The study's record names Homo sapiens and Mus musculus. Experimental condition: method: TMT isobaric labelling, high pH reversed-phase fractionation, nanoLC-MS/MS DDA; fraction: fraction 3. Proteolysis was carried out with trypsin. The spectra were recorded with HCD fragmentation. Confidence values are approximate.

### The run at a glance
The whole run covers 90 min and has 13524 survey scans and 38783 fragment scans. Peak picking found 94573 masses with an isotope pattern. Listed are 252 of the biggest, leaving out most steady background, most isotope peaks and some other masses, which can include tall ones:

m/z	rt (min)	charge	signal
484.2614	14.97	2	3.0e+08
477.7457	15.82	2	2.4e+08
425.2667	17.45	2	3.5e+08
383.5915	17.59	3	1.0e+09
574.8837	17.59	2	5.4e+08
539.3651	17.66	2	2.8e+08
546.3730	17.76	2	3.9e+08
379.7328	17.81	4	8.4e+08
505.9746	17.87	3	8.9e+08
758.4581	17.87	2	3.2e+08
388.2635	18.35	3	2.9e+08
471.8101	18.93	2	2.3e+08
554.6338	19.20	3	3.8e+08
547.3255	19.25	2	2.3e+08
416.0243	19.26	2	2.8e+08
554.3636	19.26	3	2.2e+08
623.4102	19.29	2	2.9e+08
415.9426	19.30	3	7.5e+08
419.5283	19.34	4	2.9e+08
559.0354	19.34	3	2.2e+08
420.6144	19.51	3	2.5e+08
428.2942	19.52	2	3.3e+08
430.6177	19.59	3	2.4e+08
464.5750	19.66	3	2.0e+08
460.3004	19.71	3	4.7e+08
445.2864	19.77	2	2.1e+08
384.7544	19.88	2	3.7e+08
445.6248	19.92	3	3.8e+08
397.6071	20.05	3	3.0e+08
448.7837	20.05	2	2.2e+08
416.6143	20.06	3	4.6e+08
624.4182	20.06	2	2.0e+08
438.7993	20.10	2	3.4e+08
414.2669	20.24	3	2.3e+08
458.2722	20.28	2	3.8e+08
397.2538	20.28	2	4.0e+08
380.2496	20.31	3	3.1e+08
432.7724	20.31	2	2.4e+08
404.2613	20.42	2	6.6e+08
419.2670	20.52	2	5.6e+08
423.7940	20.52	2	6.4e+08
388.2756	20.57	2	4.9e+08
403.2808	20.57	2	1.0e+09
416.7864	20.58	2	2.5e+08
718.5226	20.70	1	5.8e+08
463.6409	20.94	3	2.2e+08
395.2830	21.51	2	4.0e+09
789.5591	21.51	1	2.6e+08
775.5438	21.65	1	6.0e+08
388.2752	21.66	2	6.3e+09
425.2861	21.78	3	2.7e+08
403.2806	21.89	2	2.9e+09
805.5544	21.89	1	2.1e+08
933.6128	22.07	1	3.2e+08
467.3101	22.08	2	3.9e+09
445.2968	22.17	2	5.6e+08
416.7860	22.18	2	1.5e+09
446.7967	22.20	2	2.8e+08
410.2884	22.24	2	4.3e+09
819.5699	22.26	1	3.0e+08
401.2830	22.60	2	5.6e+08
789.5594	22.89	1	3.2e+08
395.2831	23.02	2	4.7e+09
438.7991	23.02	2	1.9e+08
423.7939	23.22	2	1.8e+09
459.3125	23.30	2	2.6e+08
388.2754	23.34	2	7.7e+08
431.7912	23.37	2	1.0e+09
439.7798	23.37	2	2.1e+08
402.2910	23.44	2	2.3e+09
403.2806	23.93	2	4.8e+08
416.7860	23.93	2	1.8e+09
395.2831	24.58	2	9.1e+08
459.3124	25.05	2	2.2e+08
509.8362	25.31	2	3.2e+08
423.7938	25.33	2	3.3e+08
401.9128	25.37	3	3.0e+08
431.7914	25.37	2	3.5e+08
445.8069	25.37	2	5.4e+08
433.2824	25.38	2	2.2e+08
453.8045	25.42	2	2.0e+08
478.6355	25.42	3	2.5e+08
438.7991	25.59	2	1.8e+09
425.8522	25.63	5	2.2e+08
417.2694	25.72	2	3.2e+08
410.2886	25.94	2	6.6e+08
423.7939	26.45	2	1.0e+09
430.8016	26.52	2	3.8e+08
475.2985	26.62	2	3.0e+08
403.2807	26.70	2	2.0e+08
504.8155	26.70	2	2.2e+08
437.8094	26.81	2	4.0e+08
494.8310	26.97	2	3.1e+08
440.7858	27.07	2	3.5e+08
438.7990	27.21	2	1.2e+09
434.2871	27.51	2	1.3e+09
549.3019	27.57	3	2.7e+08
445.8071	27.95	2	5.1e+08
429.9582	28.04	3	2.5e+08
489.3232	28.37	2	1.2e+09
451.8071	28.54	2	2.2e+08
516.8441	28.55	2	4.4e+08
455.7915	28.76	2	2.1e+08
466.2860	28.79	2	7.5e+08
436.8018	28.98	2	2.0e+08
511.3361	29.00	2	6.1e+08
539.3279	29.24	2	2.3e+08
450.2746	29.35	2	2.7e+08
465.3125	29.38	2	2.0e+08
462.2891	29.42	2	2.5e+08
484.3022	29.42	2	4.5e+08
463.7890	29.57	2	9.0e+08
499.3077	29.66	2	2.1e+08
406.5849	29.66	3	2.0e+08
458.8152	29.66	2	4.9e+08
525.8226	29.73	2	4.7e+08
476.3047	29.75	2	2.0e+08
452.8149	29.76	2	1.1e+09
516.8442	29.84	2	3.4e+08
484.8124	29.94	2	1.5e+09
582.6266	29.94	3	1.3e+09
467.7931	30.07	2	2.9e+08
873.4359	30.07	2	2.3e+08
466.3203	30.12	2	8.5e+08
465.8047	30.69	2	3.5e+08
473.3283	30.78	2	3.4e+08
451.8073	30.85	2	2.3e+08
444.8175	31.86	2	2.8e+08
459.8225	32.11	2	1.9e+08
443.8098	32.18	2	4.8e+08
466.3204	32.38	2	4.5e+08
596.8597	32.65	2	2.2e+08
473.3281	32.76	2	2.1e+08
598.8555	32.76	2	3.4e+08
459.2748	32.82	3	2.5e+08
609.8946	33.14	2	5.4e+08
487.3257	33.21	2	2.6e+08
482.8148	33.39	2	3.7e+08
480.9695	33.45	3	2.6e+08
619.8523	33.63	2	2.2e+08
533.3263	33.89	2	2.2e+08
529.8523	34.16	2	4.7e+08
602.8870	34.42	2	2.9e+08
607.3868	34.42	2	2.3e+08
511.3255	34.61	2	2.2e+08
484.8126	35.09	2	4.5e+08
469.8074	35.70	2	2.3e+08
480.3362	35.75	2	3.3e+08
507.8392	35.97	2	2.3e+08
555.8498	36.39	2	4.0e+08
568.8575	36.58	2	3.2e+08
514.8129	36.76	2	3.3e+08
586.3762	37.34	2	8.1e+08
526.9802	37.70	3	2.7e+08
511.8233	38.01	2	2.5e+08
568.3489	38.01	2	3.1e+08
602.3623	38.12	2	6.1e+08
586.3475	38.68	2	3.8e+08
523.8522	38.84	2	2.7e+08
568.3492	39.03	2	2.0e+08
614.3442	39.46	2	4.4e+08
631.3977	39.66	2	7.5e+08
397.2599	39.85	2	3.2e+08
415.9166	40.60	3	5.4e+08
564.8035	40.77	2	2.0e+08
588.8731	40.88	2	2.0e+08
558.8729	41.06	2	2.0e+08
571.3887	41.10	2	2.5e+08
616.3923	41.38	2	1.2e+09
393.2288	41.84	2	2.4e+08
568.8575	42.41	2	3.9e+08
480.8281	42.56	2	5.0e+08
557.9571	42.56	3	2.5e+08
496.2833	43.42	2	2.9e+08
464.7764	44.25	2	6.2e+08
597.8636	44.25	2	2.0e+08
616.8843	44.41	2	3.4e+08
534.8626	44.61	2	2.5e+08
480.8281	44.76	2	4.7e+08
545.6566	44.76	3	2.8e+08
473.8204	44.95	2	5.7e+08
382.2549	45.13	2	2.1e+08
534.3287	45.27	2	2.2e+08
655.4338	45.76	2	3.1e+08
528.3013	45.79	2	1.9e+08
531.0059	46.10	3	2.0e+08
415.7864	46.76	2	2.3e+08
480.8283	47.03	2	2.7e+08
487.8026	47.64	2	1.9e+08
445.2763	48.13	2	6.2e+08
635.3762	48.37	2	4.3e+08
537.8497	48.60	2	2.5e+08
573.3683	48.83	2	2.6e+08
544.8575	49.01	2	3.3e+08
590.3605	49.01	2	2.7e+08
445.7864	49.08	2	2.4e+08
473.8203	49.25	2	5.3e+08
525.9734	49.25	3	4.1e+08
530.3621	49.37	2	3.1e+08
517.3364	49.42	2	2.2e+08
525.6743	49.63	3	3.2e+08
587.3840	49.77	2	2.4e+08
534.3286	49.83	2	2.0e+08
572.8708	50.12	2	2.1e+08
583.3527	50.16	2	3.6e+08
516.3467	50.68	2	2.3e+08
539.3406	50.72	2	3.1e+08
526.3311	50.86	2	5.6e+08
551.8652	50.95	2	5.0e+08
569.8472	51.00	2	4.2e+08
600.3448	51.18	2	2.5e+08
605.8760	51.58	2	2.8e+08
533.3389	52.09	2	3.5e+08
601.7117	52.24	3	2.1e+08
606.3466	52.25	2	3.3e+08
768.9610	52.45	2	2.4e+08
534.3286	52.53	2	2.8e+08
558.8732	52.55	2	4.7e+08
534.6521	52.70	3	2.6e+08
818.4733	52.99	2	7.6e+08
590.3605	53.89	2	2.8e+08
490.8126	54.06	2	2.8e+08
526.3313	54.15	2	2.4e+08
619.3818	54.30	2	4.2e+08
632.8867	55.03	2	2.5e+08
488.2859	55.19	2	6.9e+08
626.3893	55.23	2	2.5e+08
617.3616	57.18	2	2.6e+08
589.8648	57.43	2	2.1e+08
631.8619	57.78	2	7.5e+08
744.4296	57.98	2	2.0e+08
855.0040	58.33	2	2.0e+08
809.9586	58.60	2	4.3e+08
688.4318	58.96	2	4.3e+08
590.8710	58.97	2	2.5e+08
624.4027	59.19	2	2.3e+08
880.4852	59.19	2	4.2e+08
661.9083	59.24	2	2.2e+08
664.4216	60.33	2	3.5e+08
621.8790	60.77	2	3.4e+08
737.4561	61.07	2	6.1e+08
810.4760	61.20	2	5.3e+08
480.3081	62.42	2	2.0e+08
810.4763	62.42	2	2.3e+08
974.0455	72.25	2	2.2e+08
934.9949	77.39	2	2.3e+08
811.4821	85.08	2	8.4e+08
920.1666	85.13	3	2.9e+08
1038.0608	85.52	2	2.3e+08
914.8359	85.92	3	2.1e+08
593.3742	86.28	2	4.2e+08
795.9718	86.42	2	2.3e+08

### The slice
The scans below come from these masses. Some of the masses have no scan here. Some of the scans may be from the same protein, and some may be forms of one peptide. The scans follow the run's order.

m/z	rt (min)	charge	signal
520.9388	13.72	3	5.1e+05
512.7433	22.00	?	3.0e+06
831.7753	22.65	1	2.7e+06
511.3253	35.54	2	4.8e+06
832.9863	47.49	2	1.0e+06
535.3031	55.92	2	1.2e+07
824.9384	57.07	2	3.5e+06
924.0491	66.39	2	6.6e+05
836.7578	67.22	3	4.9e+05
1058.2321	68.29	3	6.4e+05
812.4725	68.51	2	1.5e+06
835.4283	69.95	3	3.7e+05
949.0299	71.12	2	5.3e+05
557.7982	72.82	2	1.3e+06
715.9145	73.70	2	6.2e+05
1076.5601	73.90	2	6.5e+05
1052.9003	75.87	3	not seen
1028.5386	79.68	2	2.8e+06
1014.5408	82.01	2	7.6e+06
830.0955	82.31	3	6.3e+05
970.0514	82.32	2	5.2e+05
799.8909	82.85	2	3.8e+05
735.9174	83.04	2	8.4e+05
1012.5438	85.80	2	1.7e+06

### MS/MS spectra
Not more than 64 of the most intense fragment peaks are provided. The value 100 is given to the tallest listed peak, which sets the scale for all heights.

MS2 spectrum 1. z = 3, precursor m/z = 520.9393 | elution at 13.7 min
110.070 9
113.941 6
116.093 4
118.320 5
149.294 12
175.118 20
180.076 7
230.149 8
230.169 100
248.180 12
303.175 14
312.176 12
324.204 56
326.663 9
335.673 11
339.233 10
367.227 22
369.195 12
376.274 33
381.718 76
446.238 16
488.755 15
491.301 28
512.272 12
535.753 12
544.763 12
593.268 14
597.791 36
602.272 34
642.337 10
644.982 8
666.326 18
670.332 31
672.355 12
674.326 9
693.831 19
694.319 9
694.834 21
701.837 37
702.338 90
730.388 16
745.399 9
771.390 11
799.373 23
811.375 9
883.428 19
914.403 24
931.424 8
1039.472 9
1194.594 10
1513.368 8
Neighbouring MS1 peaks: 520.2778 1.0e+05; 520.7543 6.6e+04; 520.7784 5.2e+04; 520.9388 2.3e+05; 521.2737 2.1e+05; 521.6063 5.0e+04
Assigned peaks: 376.27 is y1; 491.30 is y2; 324.20 is y3^2; 381.72 is y4^2; 446.24 is y5^2; 597.79 is y8^2; 367.23 is b1; 670.33 is b4; 335.67 is b4^2; 799.37 is b5; 914.40 is b6; 535.75 is b7^2; 593.27 is b8^2; 745.40 is y4-NH3; 326.66 is b4-H2O^2; 339.23 is a1; 642.34 is a4; 110.07 is imm. H; 230.17 is cleaved tag
Putative IDs:
- (tmt)-HSSEEDRDK(tmt) | 0.99

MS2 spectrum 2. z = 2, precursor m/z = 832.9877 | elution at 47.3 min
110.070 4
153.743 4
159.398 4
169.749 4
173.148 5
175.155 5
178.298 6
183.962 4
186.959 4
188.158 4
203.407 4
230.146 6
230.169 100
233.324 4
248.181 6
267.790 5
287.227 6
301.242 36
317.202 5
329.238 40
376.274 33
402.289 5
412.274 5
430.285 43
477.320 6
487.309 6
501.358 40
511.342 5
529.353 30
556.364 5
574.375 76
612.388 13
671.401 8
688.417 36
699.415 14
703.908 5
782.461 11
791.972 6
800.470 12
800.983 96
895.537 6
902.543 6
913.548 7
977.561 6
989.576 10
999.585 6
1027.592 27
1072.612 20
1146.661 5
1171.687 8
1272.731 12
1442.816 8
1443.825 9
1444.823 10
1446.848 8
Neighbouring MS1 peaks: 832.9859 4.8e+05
Assigned peaks: 376.27 is y1; 477.32 is y2; 574.38 is y3; 688.42 is y4; 902.54 is y6; 989.58 is y7; 329.24 is b1; 430.29 is b2; 529.35 is b3; 556.36 is y3-H2O; 1072.61 is y8-CH4SO; 1171.69 is y9-CH4SO; 1272.73 is y10-CH4SO; 412.27 is b2-H2O; 511.34 is b3-H2O; 612.39 is b4-CH4SO; 800.47 is b6-CH4SO; 913.55 is b7-CH4SO; 1027.59 is b8-CH4SO; 301.24 is a1; 402.29 is a2; 501.36 is a3; 800.98 is p-CH4SO^2; 230.17 is cleaved tag
Putative IDs:
- (tmt)-VTVM(ox)STINPTK(tmt) | 0.99

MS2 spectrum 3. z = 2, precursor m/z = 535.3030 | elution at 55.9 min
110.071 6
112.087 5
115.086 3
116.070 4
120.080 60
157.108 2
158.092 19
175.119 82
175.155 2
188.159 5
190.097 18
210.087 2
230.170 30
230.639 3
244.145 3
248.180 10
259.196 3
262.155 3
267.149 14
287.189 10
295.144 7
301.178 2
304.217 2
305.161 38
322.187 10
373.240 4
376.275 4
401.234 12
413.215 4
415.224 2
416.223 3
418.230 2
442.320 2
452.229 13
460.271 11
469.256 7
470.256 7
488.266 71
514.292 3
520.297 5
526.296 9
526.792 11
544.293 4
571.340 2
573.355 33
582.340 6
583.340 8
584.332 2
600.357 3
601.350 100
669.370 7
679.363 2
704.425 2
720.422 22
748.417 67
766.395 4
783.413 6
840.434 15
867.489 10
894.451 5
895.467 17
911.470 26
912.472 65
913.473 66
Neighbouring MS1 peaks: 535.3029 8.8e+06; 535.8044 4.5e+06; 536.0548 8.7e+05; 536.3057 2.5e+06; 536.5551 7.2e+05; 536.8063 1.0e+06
Assigned peaks: 175.12 is y1; 322.19 is y2; 469.26 is y3; 582.34 is y4; 669.37 is y5; 783.41 is y6; 287.19 is b1; 401.23 is b2; 488.27 is b3; 601.35 is b4; 748.42 is b5; 157.11 is y1-H2O; 158.09 is y1-NH3; 305.16 is y2-NH3; 452.23 is y3-NH3; 470.26 is b3-H2O; 583.34 is b4-H2O; 259.20 is a1; 373.24 is a2; 460.27 is a3; 573.36 is a4; 720.42 is a5; 526.30 is p-H2O^2; 526.79 is p-NH3^2; 267.15 is internal FF-CO; 295.14 is internal FF; 112.09 is imm. R-NH3; 120.08 is imm. F; 230.17 is cleaved tag
Putative IDs:
- (tmt)-GNSLFFR | 0.99

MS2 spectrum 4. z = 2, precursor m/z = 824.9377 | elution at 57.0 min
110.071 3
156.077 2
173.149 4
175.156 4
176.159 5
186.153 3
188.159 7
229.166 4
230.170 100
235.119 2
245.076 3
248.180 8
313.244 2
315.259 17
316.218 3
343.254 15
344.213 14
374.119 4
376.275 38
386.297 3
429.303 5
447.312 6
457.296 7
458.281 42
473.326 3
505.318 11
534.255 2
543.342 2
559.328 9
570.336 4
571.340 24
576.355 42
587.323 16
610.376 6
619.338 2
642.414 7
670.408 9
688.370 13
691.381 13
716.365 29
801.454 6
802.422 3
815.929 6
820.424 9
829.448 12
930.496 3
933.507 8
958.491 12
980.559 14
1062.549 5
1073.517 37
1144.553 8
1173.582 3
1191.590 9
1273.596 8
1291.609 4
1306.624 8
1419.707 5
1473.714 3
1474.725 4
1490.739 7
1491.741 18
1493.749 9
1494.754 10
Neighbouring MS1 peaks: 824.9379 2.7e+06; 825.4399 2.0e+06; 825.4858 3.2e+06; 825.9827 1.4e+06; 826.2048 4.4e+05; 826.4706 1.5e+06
Assigned peaks: 376.28 is y1; 505.32 is y2; 576.36 is y3; 691.38 is y4; 820.42 is y5; 933.51 is y6; 1062.55 is y7; 1191.59 is y8; 1306.62 is y9; 343.25 is b1; 458.28 is b2; 587.32 is b3; 716.37 is b4; 829.45 is b5; 958.49 is b6; 1073.52 is b7; 1144.55 is b8; 1273.60 is b9; 1173.58 is y8-H2O; 315.26 is a1; 559.33 is a3; 688.37 is a4; 801.45 is a5; 930.50 is a6; 815.93 is p-H2O^2; 245.08 is internal DE; 374.12 is internal DEE; 230.17 is cleaved tag
Putative IDs:
- (tmt)-LDEELEDAEK(tmt) | 0.99

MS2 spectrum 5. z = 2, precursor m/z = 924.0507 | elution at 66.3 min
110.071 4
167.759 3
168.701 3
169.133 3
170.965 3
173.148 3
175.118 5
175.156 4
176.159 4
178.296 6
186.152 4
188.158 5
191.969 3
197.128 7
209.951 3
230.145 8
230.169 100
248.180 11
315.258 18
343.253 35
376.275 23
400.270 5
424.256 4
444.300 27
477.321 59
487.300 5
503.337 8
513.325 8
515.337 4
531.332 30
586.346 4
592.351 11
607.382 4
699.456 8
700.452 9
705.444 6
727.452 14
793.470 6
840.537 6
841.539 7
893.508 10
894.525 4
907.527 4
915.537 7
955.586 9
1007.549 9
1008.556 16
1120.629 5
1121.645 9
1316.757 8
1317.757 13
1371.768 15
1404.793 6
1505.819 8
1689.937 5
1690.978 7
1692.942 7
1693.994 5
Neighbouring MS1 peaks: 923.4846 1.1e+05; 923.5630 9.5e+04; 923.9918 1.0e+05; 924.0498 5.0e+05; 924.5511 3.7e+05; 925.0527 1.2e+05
Assigned peaks: 376.28 is y1; 477.32 is y2; 592.35 is y3; 893.51 is y6; 1007.55 is y7; 1120.63 is y8; 1316.76 is y10; 343.25 is b1; 444.30 is b2; 531.33 is b3; 727.45 is b5; 840.54 is b6; 513.33 is b3-H2O; 315.26 is a1; 503.34 is a3; 699.46 is a5; 915.54 is p-NH3^2; 169.13 is internal PV-CO; 197.13 is internal PV; 424.26 is internal PVIN; 230.17 is cleaved tag; 1317.76 is y10 iso1
Putative IDs:
- (tmt)-LTSPVINTSLDTK(tmt) | 0.99

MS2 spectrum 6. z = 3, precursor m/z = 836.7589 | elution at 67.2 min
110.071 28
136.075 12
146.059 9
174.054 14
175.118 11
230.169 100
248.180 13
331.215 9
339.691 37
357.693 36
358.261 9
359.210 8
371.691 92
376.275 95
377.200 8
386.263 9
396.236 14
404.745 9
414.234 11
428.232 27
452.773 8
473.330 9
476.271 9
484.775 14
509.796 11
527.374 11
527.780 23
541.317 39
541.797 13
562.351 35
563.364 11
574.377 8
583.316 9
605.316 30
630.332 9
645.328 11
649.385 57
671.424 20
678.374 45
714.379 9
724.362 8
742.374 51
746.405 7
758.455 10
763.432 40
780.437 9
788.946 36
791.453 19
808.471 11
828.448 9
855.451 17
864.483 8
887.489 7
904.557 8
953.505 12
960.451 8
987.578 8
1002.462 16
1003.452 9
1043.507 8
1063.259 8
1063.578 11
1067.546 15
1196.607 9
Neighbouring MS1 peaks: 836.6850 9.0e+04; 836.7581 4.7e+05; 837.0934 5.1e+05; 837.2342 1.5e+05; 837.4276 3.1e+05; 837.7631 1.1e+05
Assigned peaks: 376.28 is y1; 562.35 is y2; 649.39 is y3; 763.43 is y4; 953.51 is y5; 1067.55 is y6; 377.20 is b1; 476.27 is b2; 605.32 is b3; 742.37 is b4; 371.69 is b4^2; 855.45 is b5; 428.23 is b5^2; 484.78 is b6^2; 541.80 is b7^2; 746.41 is y4-NH3; 541.32 is b3-CH4SO; 678.37 is b4-CH4SO; 724.36 is b4-H2O; 583.32 is b8-H2O^2; 714.38 is a4; 110.07 is imm. H; 230.17 is cleaved tag
Putative IDs:
- (tmt)-M(ox)VEHILNTEENW(kyn)NSWK(tmt) | 0.90

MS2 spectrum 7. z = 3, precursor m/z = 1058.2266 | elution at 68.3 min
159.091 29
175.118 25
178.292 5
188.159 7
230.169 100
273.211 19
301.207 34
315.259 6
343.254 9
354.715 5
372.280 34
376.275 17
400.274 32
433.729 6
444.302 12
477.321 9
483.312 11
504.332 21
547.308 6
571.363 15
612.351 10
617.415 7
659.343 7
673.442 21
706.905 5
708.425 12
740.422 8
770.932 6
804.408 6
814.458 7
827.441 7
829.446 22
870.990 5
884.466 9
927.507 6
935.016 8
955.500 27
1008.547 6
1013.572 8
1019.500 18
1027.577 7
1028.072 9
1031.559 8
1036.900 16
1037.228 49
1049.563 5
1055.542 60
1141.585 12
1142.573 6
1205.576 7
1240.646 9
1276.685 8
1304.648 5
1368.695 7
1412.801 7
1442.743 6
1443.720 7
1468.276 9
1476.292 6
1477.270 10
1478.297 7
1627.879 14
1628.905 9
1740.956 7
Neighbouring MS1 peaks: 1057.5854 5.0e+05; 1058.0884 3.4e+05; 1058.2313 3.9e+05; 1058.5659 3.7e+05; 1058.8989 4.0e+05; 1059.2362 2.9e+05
Assigned peaks: 175.12 is y1; 659.34 is y5; 829.45 is y7; 1055.54 is y9; 1412.80 is y10; 706.91 is y10^2; 770.93 is y11^2; 1627.88 is y12; 814.46 is y12^2; 1740.96 is y13; 870.99 is y13^2; 935.02 is y14^2; 301.21 is b1; 400.27 is b2; 547.31 is b3; 804.41 is b5; 1019.50 is b8; 1205.58 is b9; 1304.65 is b10; 1240.65 is y20-NH3^2; 483.31 is b3-CH4SO; 612.35 is b4-CH4SO; 827.44 is b6-CH4SO; 884.47 is b7-CH4SO; 955.50 is b8-CH4SO; 1141.59 is b9-CH4SO; 1368.70 is b11-CH4SO; 273.21 is a1; 372.28 is a2; 1036.90 is p-CH4SO^3; 159.09 is imm. W; 230.17 is cleaved tag; 1037.23 is p-CH4SO^3 iso1
Putative IDs:
- (tmt)-AVM(ox)EQSGAWVQLSQK(tmt)PEGINLQER | 0.90

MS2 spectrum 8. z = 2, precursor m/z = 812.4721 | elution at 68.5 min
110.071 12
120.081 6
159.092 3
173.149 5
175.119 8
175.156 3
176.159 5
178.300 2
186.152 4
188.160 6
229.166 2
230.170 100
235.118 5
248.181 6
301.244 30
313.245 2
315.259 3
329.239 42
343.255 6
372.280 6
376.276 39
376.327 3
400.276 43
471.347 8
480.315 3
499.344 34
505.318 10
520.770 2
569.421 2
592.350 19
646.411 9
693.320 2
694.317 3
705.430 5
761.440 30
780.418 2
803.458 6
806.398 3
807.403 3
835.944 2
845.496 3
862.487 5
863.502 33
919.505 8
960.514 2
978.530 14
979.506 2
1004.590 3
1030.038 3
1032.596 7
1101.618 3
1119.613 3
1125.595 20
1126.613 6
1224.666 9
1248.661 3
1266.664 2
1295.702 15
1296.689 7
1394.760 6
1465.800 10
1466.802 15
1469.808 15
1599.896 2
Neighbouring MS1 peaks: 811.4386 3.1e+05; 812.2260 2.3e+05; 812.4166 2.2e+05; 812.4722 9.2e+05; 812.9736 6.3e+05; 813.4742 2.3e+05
Assigned peaks: 376.28 is y1; 505.32 is y2; 592.35 is y3; 705.43 is y4; 863.50 is y6; 978.53 is y7; 1125.60 is y8; 1224.67 is y9; 1295.70 is y10; 329.24 is b1; 400.28 is b2; 499.34 is b3; 646.41 is b4; 761.44 is b5; 862.49 is b6; 919.51 is b7; 1032.60 is b8; 1248.66 is b10; 845.50 is y6-H2O; 960.51 is y7-H2O; 1101.62 is b9-H2O; 301.24 is a1; 372.28 is a2; 471.35 is a3; 803.46 is p-H2O^2; 120.08 is imm. F; 230.17 is cleaved tag
Putative IDs:
- (tmt)-VAVFDTGLSEK(tmt) | 0.99

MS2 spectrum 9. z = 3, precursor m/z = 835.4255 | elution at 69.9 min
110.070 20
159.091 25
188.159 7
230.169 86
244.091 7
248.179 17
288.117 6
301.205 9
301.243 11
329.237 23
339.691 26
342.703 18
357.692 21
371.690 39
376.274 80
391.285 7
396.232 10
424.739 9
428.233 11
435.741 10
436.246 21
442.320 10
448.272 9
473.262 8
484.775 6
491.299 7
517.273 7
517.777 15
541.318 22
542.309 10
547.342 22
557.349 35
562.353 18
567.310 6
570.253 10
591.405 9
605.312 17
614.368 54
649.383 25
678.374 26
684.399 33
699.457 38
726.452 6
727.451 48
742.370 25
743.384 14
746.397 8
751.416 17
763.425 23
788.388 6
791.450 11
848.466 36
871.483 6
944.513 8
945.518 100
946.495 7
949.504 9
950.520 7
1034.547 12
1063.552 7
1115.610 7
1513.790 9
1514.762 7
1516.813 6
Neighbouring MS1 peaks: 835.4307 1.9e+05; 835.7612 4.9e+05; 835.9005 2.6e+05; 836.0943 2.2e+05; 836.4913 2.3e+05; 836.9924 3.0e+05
Relative to scan 6, the neutral mass is about 4.00 Da lighter. The peaks in common include that scan's b4, b4^2, b5^2, b6^2, y1, y2, y3 and y4. Moved by the same mass: scan 6's y5 to 949.50, y6 to 1063.55.
Assigned peaks: 376.27 is y1; 562.35 is y2; 649.38 is y3; 763.43 is y4; 949.50 is y5; 1063.55 is y6; 605.31 is b3; 742.37 is b4; 371.69 is b4^2; 428.23 is b5^2; 484.78 is b6^2; 746.40 is y4-NH3; 541.32 is b3-CH4SO; 678.37 is b4-CH4SO; 950.52 is b6-H2O; 448.27 is a2; 110.07 is imm. H; 159.09 is imm. W; 230.17 is cleaved tag
Putative IDs:
- (tmt)-M(ox)VEHILNTEENWNSWK(tmt) | 0.99

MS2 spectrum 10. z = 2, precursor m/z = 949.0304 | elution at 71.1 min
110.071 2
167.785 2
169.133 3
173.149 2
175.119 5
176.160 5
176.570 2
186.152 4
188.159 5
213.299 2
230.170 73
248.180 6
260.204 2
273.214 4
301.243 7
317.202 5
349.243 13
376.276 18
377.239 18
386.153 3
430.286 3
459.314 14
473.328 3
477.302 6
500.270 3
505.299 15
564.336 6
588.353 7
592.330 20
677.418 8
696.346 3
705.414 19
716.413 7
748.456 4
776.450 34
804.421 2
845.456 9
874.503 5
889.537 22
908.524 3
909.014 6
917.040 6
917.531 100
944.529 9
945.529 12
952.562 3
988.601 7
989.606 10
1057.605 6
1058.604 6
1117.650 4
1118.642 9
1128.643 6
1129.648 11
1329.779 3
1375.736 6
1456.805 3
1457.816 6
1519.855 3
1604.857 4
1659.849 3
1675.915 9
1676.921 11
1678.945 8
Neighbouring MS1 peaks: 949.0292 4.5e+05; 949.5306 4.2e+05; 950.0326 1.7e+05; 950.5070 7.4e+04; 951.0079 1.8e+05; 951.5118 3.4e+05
Assigned peaks: 376.28 is y1; 377.24 is b1; 505.30 is b2; 592.33 is b3; 705.41 is b4; 776.45 is b5; 889.54 is b6; 988.60 is b7; 1117.65 is b8; 459.31 is y2-CH4SO; 588.35 is y3-CH4SO; 716.41 is y4-CH4SO; 845.46 is y5-CH4SO; 944.53 is y6-CH4SO; 1057.61 is y7-CH4SO; 1128.64 is y8-CH4SO; 1375.74 is y10-NH3; 349.24 is a1; 477.30 is a2; 564.34 is a3; 677.42 is a4; 748.46 is a5; 230.17 is cleaved tag; 1058.60 is y7-CH4SO iso1
Putative IDs:
- (tmt)-FQSLAIVEQEM(ox)K(tmt) | 0.99

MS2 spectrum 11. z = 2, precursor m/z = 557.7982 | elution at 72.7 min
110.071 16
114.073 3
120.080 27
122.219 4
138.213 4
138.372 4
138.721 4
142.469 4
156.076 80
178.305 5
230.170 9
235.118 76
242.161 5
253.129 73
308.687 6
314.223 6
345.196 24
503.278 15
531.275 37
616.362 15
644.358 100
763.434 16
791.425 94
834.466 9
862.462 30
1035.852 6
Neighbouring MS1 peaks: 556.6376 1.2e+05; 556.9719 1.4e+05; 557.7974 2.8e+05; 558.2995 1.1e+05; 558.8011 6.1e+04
Assigned peaks: 156.08 is y1; 253.13 is y2; 345.20 is b1; 531.28 is b2; 644.36 is b3; 791.43 is b4; 862.46 is b5; 235.12 is y2-H2O; 503.28 is a2; 616.36 is a3; 763.43 is a4; 834.47 is a5; 110.07 is imm. H; 120.08 is imm. F; 230.17 is cleaved tag
Putative IDs:
- (tmt)-DWLFAPH | 0.99

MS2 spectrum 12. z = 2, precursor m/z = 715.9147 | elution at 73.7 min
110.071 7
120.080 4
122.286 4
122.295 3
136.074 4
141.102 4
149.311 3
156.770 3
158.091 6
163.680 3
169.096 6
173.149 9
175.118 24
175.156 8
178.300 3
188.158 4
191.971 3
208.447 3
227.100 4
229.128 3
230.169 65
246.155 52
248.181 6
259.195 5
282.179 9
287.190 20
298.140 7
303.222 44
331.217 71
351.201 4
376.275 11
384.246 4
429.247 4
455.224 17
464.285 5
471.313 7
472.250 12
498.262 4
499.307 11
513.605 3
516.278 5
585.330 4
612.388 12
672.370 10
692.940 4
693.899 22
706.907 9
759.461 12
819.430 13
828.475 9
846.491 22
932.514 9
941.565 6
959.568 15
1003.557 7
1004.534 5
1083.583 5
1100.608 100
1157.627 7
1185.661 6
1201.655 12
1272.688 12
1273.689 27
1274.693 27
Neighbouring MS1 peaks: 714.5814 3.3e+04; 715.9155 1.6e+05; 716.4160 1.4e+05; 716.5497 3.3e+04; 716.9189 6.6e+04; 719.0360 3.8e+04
Assigned peaks: 175.12 is y1; 246.16 is y2; 472.25 is y4; 585.33 is y5; 672.37 is y6; 819.43 is y7; 932.51 is y8; 1003.56 is y9; 1100.61 is y10; 331.22 is b1; 499.31 is b3; 612.39 is b4; 759.46 is b5; 846.49 is b6; 959.57 is b7; 1185.66 is b9; 158.09 is y1-NH3; 229.13 is y2-NH3; 455.22 is y4-NH3; 1083.58 is y10-NH3; 828.48 is b6-H2O; 941.57 is b7-H2O; 303.22 is a1; 471.31 is a3; 706.91 is p-H2O^2; 141.10 is internal PA-CO; 169.10 is internal PA; 227.10 is internal PE; 282.18 is internal PAL; 298.14 is internal PEA; 429.25 is internal PALF; 516.28 is internal PALFS; 120.08 is imm. F; 230.17 is cleaved tag
Putative IDs:
- (tmt)-TPALFSLPEAR | 0.99

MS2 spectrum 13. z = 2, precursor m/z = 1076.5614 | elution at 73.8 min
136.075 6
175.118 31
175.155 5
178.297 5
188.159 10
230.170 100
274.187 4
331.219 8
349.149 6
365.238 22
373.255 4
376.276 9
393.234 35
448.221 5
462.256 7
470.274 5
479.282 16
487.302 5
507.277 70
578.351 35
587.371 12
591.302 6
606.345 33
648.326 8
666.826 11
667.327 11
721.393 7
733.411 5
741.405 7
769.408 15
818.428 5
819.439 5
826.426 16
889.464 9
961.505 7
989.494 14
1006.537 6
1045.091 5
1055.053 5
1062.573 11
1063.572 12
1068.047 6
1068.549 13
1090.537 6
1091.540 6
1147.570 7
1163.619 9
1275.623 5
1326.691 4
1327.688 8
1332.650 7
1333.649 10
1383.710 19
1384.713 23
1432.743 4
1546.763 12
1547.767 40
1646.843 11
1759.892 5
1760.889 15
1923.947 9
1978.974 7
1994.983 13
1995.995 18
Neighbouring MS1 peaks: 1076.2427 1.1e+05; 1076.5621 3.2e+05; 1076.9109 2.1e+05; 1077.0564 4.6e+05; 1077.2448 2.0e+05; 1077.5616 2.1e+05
Assigned peaks: 175.12 is y1; 274.19 is y2; 373.26 is y3; 487.30 is y4; 721.39 is y6; 1062.57 is y10; 1163.62 is y11; 1326.69 is y12; 1383.71 is y13; 1546.76 is y14; 1759.89 is y16; 393.23 is b1; 507.28 is b2; 606.35 is b3; 769.41 is b4; 826.43 is b5; 989.49 is b6; 1090.54 is b7; 1147.57 is b8; 1275.62 is b9; 1332.65 is b10; 470.27 is y4-NH3; 365.24 is a1; 479.28 is a2; 578.35 is a3; 961.51 is a6; 1068.05 is p-NH3^2; 349.15 is internal FSN; 448.22 is internal VFSN; 136.08 is imm. Y; 230.17 is cleaved tag; 1063.57 is y10 iso1; 1068.55 is p-NH3^2 iso1; 1091.54 is b7 iso1; 1333.65 is b10 iso1; 1384.71 is y13 iso1
Putative IDs:
- (tmt)-YNVYGYTGQGVFSNVVR | 0.90

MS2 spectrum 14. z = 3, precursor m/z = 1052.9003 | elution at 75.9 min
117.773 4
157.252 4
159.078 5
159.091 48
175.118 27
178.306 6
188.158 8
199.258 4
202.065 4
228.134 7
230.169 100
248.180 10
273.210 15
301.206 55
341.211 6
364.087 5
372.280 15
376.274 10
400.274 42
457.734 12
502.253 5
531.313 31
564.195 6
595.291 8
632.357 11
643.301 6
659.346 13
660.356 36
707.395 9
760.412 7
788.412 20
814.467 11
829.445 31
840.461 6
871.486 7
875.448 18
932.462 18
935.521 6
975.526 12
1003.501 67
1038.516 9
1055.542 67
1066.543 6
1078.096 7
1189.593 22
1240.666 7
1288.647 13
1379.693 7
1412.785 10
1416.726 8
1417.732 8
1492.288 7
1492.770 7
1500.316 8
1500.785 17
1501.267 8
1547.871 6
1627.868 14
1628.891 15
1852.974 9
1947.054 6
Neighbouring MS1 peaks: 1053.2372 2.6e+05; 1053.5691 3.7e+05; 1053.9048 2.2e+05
Against scan 7, the neutral mass is about 15.98 Da lighter. Shared peaks include scan 7's b1, b2, y1, y5, y7, y9, y10 and y12. Moved by the same mass: scan 7's b5 to 788.41, b8 to 1003.50, b9 to 1189.59, b10 to 1288.65.
Assigned peaks: 175.12 is y1; 659.35 is y5; 829.45 is y7; 1055.54 is y9; 1412.79 is y10; 1627.87 is y12; 301.21 is b1; 400.27 is b2; 531.31 is b3; 660.36 is b4; 788.41 is b5; 875.45 is b6; 932.46 is b7; 1003.50 is b8; 1189.59 is b9; 1288.65 is b10; 1416.73 is b11; 1038.52 is y9-NH3; 1240.67 is b19-H2O^2; 273.21 is a1; 372.28 is a2; 632.36 is a4; 228.13 is internal VQ; 159.09 is imm. W; 230.17 is cleaved tag; 1417.73 is b11 iso1
Putative IDs:
- (tmt)-AVMEQSGAWVQLSQK(tmt)PEGINLQER | 0.99

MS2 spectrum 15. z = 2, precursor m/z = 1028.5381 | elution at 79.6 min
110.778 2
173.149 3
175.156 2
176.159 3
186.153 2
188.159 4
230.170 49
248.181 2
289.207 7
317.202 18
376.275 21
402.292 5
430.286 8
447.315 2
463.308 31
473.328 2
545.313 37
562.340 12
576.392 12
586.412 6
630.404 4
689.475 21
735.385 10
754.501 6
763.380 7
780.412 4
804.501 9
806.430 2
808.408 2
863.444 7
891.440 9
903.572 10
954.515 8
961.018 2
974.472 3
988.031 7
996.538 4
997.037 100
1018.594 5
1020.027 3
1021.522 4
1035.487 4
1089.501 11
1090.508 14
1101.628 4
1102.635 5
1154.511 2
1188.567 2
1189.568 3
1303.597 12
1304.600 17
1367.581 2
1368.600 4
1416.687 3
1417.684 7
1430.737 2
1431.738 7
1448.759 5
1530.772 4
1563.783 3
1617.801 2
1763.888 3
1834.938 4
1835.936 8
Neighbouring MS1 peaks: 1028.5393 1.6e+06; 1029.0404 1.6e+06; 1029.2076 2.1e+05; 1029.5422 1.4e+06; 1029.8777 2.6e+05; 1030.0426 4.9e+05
Assigned peaks: 376.28 is y1; 463.31 is y2; 576.39 is y3; 689.48 is y4; 804.50 is y5; 903.57 is y6; 1018.59 is y7; 317.20 is b1; 430.29 is b2; 545.31 is b3; 763.38 is b4; 891.44 is b5; 1101.63 is y8-CH4SO; 974.47 is b6-CH4SO; 1089.50 is b7-CH4SO; 1188.57 is b8-CH4SO; 1303.60 is b9-CH4SO; 1416.69 is b10-CH4SO; 289.21 is a1; 402.29 is a2; 735.39 is a4; 863.44 is a5; 996.54 is p-CH4SO^2; 1020.03 is p-NH3^2; 230.17 is cleaved tag; 1090.51 is b7-CH4SO iso1; 1304.60 is b9-CH4SO iso1
Putative IDs:
- (tmt)-SLDW(diox)QM(ox)DVDLLSK(tmt) | 0.90

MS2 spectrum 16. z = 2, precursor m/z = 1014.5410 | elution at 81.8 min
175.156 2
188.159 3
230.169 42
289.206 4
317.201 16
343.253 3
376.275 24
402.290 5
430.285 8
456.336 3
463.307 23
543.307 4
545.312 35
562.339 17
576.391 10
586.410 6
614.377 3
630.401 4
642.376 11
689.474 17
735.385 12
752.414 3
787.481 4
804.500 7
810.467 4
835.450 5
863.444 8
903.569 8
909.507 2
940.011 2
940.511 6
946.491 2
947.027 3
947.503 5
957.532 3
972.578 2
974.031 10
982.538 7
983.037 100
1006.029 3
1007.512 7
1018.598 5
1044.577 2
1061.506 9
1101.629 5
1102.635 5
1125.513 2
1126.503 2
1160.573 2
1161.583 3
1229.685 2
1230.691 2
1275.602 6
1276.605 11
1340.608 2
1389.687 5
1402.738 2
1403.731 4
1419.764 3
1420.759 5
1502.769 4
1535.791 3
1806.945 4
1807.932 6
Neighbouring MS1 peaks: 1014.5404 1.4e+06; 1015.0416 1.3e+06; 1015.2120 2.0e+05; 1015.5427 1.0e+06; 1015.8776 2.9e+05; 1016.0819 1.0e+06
Compared with scan 15, this peptide measures about 27.99 Da lighter. Recurring here: scan 15's b3, y1, y2, y3, y4, y5, y6 and y7. Shifted by that mass: that scan's b4 to 735.39, b5 to 863.44.
Assigned peaks: 376.28 is y1; 463.31 is y2; 576.39 is y3; 689.47 is y4; 804.50 is y5; 903.57 is y6; 1018.60 is y7; 317.20 is b1; 430.29 is b2; 545.31 is b3; 735.39 is b4; 863.44 is b5; 1125.51 is b7; 787.48 is y5-NH3; 1101.63 is y8-CH4SO; 1229.69 is y9-CH4SO; 1419.76 is y10-CH4SO; 1061.51 is b7-CH4SO; 1160.57 is b8-CH4SO; 1275.60 is b9-CH4SO; 289.21 is a1; 402.29 is a2; 835.45 is a5; 982.54 is p-CH4SO^2; 1006.03 is p-NH3^2; 230.17 is cleaved tag; 1102.64 is y8-CH4SO iso1; 1161.58 is b8-CH4SO iso1; 1230.69 is y9-CH4SO iso1
Putative IDs:
- (tmt)-SLDW(kyn)QM(ox)DVDLLSK(tmt) | 0.90

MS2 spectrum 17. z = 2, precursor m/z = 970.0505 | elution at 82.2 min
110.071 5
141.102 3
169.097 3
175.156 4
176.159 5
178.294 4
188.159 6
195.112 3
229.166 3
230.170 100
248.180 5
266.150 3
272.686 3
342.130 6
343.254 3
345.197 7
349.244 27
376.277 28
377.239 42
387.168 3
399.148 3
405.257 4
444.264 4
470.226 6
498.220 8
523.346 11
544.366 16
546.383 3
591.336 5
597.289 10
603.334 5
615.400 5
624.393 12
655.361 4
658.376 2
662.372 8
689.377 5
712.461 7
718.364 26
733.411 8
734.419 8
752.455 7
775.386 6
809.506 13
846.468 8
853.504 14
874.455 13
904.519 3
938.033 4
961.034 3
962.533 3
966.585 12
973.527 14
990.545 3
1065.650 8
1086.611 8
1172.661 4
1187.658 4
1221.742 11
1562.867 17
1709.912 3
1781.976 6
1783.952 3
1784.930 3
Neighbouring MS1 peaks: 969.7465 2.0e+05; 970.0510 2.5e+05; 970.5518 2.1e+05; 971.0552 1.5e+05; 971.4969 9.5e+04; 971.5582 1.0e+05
Assigned peaks: 376.28 is y1; 523.35 is y2; 624.39 is y3; 752.46 is y4; 853.50 is y5; 966.59 is y6; 1065.65 is y7; 1221.74 is y9; 733.41 is y11^2; 1562.87 is y12; 377.24 is b1; 603.33 is b3; 718.36 is b4; 775.39 is b5; 874.46 is b6; 973.53 is b7; 1086.61 is b8; 1187.66 is b9; 349.24 is a1; 342.13 is internal PED; 498.22 is internal PEDGV; 597.29 is internal PEDGVV; 230.17 is cleaved tag
Putative IDs:
- (tmt)-FPEDGVVITQTFK(tmt) | 0.99

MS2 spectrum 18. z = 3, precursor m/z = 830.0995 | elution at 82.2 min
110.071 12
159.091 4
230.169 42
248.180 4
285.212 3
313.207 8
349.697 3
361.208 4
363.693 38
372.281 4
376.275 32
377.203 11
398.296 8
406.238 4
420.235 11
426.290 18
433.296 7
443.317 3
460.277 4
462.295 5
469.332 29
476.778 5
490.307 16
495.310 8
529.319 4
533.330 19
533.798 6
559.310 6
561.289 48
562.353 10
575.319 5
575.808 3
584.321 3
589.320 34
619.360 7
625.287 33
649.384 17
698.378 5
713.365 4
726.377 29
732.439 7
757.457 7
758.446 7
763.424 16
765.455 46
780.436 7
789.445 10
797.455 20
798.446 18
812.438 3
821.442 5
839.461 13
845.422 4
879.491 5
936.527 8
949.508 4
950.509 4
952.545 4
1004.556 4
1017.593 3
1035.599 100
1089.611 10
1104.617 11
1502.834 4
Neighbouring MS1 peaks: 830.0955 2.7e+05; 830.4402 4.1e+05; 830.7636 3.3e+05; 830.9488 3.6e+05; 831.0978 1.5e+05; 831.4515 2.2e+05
Compared with scan 9, the neutral mass is about 15.98 Da lighter. Recurring here: scan 9's y1, y2, y3, y4 and y5. Shifted by that mass, divided by the ion's charge: that scan's b3 to 589.32, b4 to 726.38, b4^2 to 363.69, b5^2 to 420.24, b6^2 to 476.78.
Assigned peaks: 376.28 is y1; 562.35 is y2; 649.38 is y3; 763.42 is y4; 949.51 is y5; 361.21 is b1; 460.28 is b2; 589.32 is b3; 726.38 is b4; 363.69 is b4^2; 839.46 is b5; 420.24 is b5^2; 952.55 is b6; 476.78 is b6^2; 533.80 is b7^2; 584.32 is b8^2; 713.37 is b10^2; 575.32 is b8-H2O^2; 575.81 is b8-NH3^2; 698.38 is a4; 110.07 is imm. H; 159.09 is imm. W; 230.17 is cleaved tag
Putative IDs:
- (tmt)-MVEHILNTEENWNSWK(tmt) | 0.90

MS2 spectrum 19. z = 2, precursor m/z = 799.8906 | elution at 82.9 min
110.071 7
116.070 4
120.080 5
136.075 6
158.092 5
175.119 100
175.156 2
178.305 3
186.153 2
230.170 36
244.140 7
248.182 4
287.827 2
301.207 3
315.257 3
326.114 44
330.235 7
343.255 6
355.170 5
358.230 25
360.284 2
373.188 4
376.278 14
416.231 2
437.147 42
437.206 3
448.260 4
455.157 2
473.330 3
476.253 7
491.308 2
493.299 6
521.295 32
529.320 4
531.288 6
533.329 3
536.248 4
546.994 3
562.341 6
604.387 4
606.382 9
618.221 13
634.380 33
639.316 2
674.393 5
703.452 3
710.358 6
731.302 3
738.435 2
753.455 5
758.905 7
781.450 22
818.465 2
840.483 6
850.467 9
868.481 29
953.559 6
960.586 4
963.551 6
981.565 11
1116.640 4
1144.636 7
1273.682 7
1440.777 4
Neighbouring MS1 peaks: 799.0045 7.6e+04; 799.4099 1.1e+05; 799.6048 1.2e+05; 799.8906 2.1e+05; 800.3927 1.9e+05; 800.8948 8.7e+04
Assigned peaks: 175.12 is y1; 326.11 is y2; 455.16 is y3; 618.22 is y4; 731.30 is y5; 358.23 is b1; 521.30 is b2; 634.38 is b3; 781.45 is b4; 868.48 is b5; 981.57 is b6; 1144.64 is b7; 1273.68 is b8; 158.09 is y1-NH3; 437.15 is y3-H2O; 850.47 is b5-H2O; 963.55 is b6-H2O; 330.24 is a1; 493.30 is a2; 606.38 is a3; 753.46 is a4; 840.48 is a5; 1116.64 is a7; 120.08 is imm. F; 136.08 is imm. Y; 230.17 is cleaved tag
Putative IDs:
- (tmt)-QYLFSLYEC(triox)R | 0.90

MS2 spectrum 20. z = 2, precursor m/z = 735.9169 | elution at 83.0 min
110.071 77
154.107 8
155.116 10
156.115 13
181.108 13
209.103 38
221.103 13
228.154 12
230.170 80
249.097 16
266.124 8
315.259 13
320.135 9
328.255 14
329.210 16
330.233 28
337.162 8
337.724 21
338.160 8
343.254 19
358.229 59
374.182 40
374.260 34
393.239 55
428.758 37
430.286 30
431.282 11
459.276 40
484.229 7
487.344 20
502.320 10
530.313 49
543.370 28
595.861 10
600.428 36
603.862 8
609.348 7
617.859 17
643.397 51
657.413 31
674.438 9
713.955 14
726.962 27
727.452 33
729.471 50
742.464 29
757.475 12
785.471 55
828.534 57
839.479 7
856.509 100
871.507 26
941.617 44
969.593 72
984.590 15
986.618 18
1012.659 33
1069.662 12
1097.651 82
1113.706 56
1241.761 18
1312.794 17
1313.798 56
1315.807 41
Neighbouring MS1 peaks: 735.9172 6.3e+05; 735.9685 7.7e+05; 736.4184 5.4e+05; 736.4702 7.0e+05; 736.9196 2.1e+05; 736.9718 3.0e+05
Assigned peaks: 374.18 is y3; 343.25 is b1; 430.29 is b2; 543.37 is b3; 657.41 is b4; 785.47 is b5; 856.51 is b6; 969.59 is b7; 1097.65 is b8; 617.86 is b9^2; 484.23 is y4-H2O; 839.48 is b6-NH3; 609.35 is b9-NH3^2; 315.26 is a1; 757.48 is a5; 1069.66 is a8; 337.16 is internal QHA; 110.07 is imm. H; 230.17 is cleaved tag
Putative IDs:
- (tmt)-ISINQALQHAF | 0.99

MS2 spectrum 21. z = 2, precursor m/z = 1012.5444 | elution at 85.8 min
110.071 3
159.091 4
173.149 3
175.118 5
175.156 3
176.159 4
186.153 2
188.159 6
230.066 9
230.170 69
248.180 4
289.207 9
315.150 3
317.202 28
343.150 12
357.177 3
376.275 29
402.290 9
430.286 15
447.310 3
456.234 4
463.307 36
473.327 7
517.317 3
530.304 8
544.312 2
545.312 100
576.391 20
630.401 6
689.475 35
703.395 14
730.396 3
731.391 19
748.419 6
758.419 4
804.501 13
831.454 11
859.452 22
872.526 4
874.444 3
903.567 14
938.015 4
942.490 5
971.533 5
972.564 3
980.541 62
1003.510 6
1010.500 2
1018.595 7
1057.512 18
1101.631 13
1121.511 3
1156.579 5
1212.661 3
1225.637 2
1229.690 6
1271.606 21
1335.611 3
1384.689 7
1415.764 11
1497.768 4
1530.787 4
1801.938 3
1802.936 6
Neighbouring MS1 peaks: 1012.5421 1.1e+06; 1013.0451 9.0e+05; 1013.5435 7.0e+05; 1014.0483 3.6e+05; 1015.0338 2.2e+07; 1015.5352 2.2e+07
Against scan 16, this peptide measures about 3.99 Da lighter. Recurring here: scan 16's b3, y1, y2, y3, y4, y5, y6 and y7. Shifted by that mass: that scan's b4 to 731.39, b5 to 859.45, b7 to 1121.51.
Assigned peaks: 376.28 is y1; 463.31 is y2; 576.39 is y3; 689.48 is y4; 804.50 is y5; 903.57 is y6; 1018.60 is y7; 317.20 is b1; 430.29 is b2; 545.31 is b3; 731.39 is b4; 859.45 is b5; 1121.51 is b7; 1335.61 is b9; 1101.63 is y8-CH4SO; 1229.69 is y9-CH4SO; 1415.76 is y10-CH4SO; 942.49 is b6-CH4SO; 1057.51 is b7-CH4SO; 1156.58 is b8-CH4SO; 1271.61 is b9-CH4SO; 1384.69 is b10-CH4SO; 1497.77 is b11-CH4SO; 289.21 is a1; 402.29 is a2; 517.32 is a3; 703.40 is a4; 831.45 is a5; 980.54 is p-CH4SO^2; 159.09 is imm. W; 230.17 is cleaved tag
Putative IDs:
- (tmt)-SLDWQM(ox)DVDLLSK(tmt) | 0.99

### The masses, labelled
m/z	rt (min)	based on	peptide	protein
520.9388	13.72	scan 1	(tmt)-HSSEEDRDK(tmt)	Prp4k
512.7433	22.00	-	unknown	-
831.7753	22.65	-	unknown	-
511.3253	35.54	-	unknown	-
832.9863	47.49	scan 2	(tmt)-VTVM(ox)STINPTK(tmt)	Prp4k
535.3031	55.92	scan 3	(tmt)-GNSLFFR	Mtch2
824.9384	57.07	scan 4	(tmt)-LDEELEDAEK(tmt)	Psmd6
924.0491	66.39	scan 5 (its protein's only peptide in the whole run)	(tmt)-LTSPVINTSLDTK(tmt)	Ankrd13a (rests on one peptide)
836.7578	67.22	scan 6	(tmt)-M(ox)VEHILNTEENW(kyn)NSWK(tmt)	Thoc1
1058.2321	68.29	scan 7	(tmt)-AVM(ox)EQSGAWVQLSQK(tmt)PEGINLQER	Nova2
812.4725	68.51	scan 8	(tmt)-VAVFDTGLSEK(tmt)	Mbtps1
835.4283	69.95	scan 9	(tmt)-M(ox)VEHILNTEENWNSWK(tmt)	Thoc1
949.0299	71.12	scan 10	(tmt)-FQSLAIVEQEM(ox)K(tmt)	Psmd6
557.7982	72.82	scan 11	(tmt)-DWLFAPH	Psmd6
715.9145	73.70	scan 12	(tmt)-TPALFSLPEAR	Thoc1
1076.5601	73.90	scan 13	(tmt)-YNVYGYTGQGVFSNVVR	Prp4k
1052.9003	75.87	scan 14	(tmt)-AVMEQSGAWVQLSQK(tmt)PEGINLQER	Nova2
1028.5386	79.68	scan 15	(tmt)-SLDW(diox)QM(ox)DVDLLSK(tmt)	Psmd6
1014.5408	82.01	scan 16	(tmt)-SLDW(kyn)QM(ox)DVDLLSK(tmt)	Psmd6
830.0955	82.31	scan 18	(tmt)-MVEHILNTEENWNSWK(tmt)	Thoc1
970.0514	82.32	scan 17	(tmt)-FPEDGVVITQTFK(tmt)	Mbtps1
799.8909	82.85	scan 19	(tmt)-QYLFSLYEC(triox)R	Psmd6
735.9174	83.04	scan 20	(tmt)-ISINQALQHAF	Prp4k
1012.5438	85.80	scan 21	(tmt)-SLDWQM(ox)DVDLLSK(tmt)	Psmd6

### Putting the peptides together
- Scans 1, 2, 13 and 20: 4 peptides of Serine/threonine-protein kinase PRP4 homolog (Prp4k, Q61136). These scans cover residues 60-68, 687-703, 943-953 and 992-1002 of its 1007 residues.
- Scans 4, 10, 11, 15, 16, 19 and 21: 5 peptides of 26S proteasome non-ATPase regulatory subunit 6 (Psmd6, Q99JI4). These scans cover residues 60-72, 84-93, 258-267, 272-283 and 285-291 of its 389 residues.
- Scans 6, 9, 12 and 18: 2 peptides of THO complex subunit 1 (Thoc1, Q8R3N6). These scans cover residues 4-14 and 377-392 of its 657 residues.
- Scans 8 and 17: 2 peptides of Membrane-bound transcription factor site-1 protease (Mbtps1, Q9WTZ2). These scans cover residues 214-224 and 796-808 of its 1052 residues.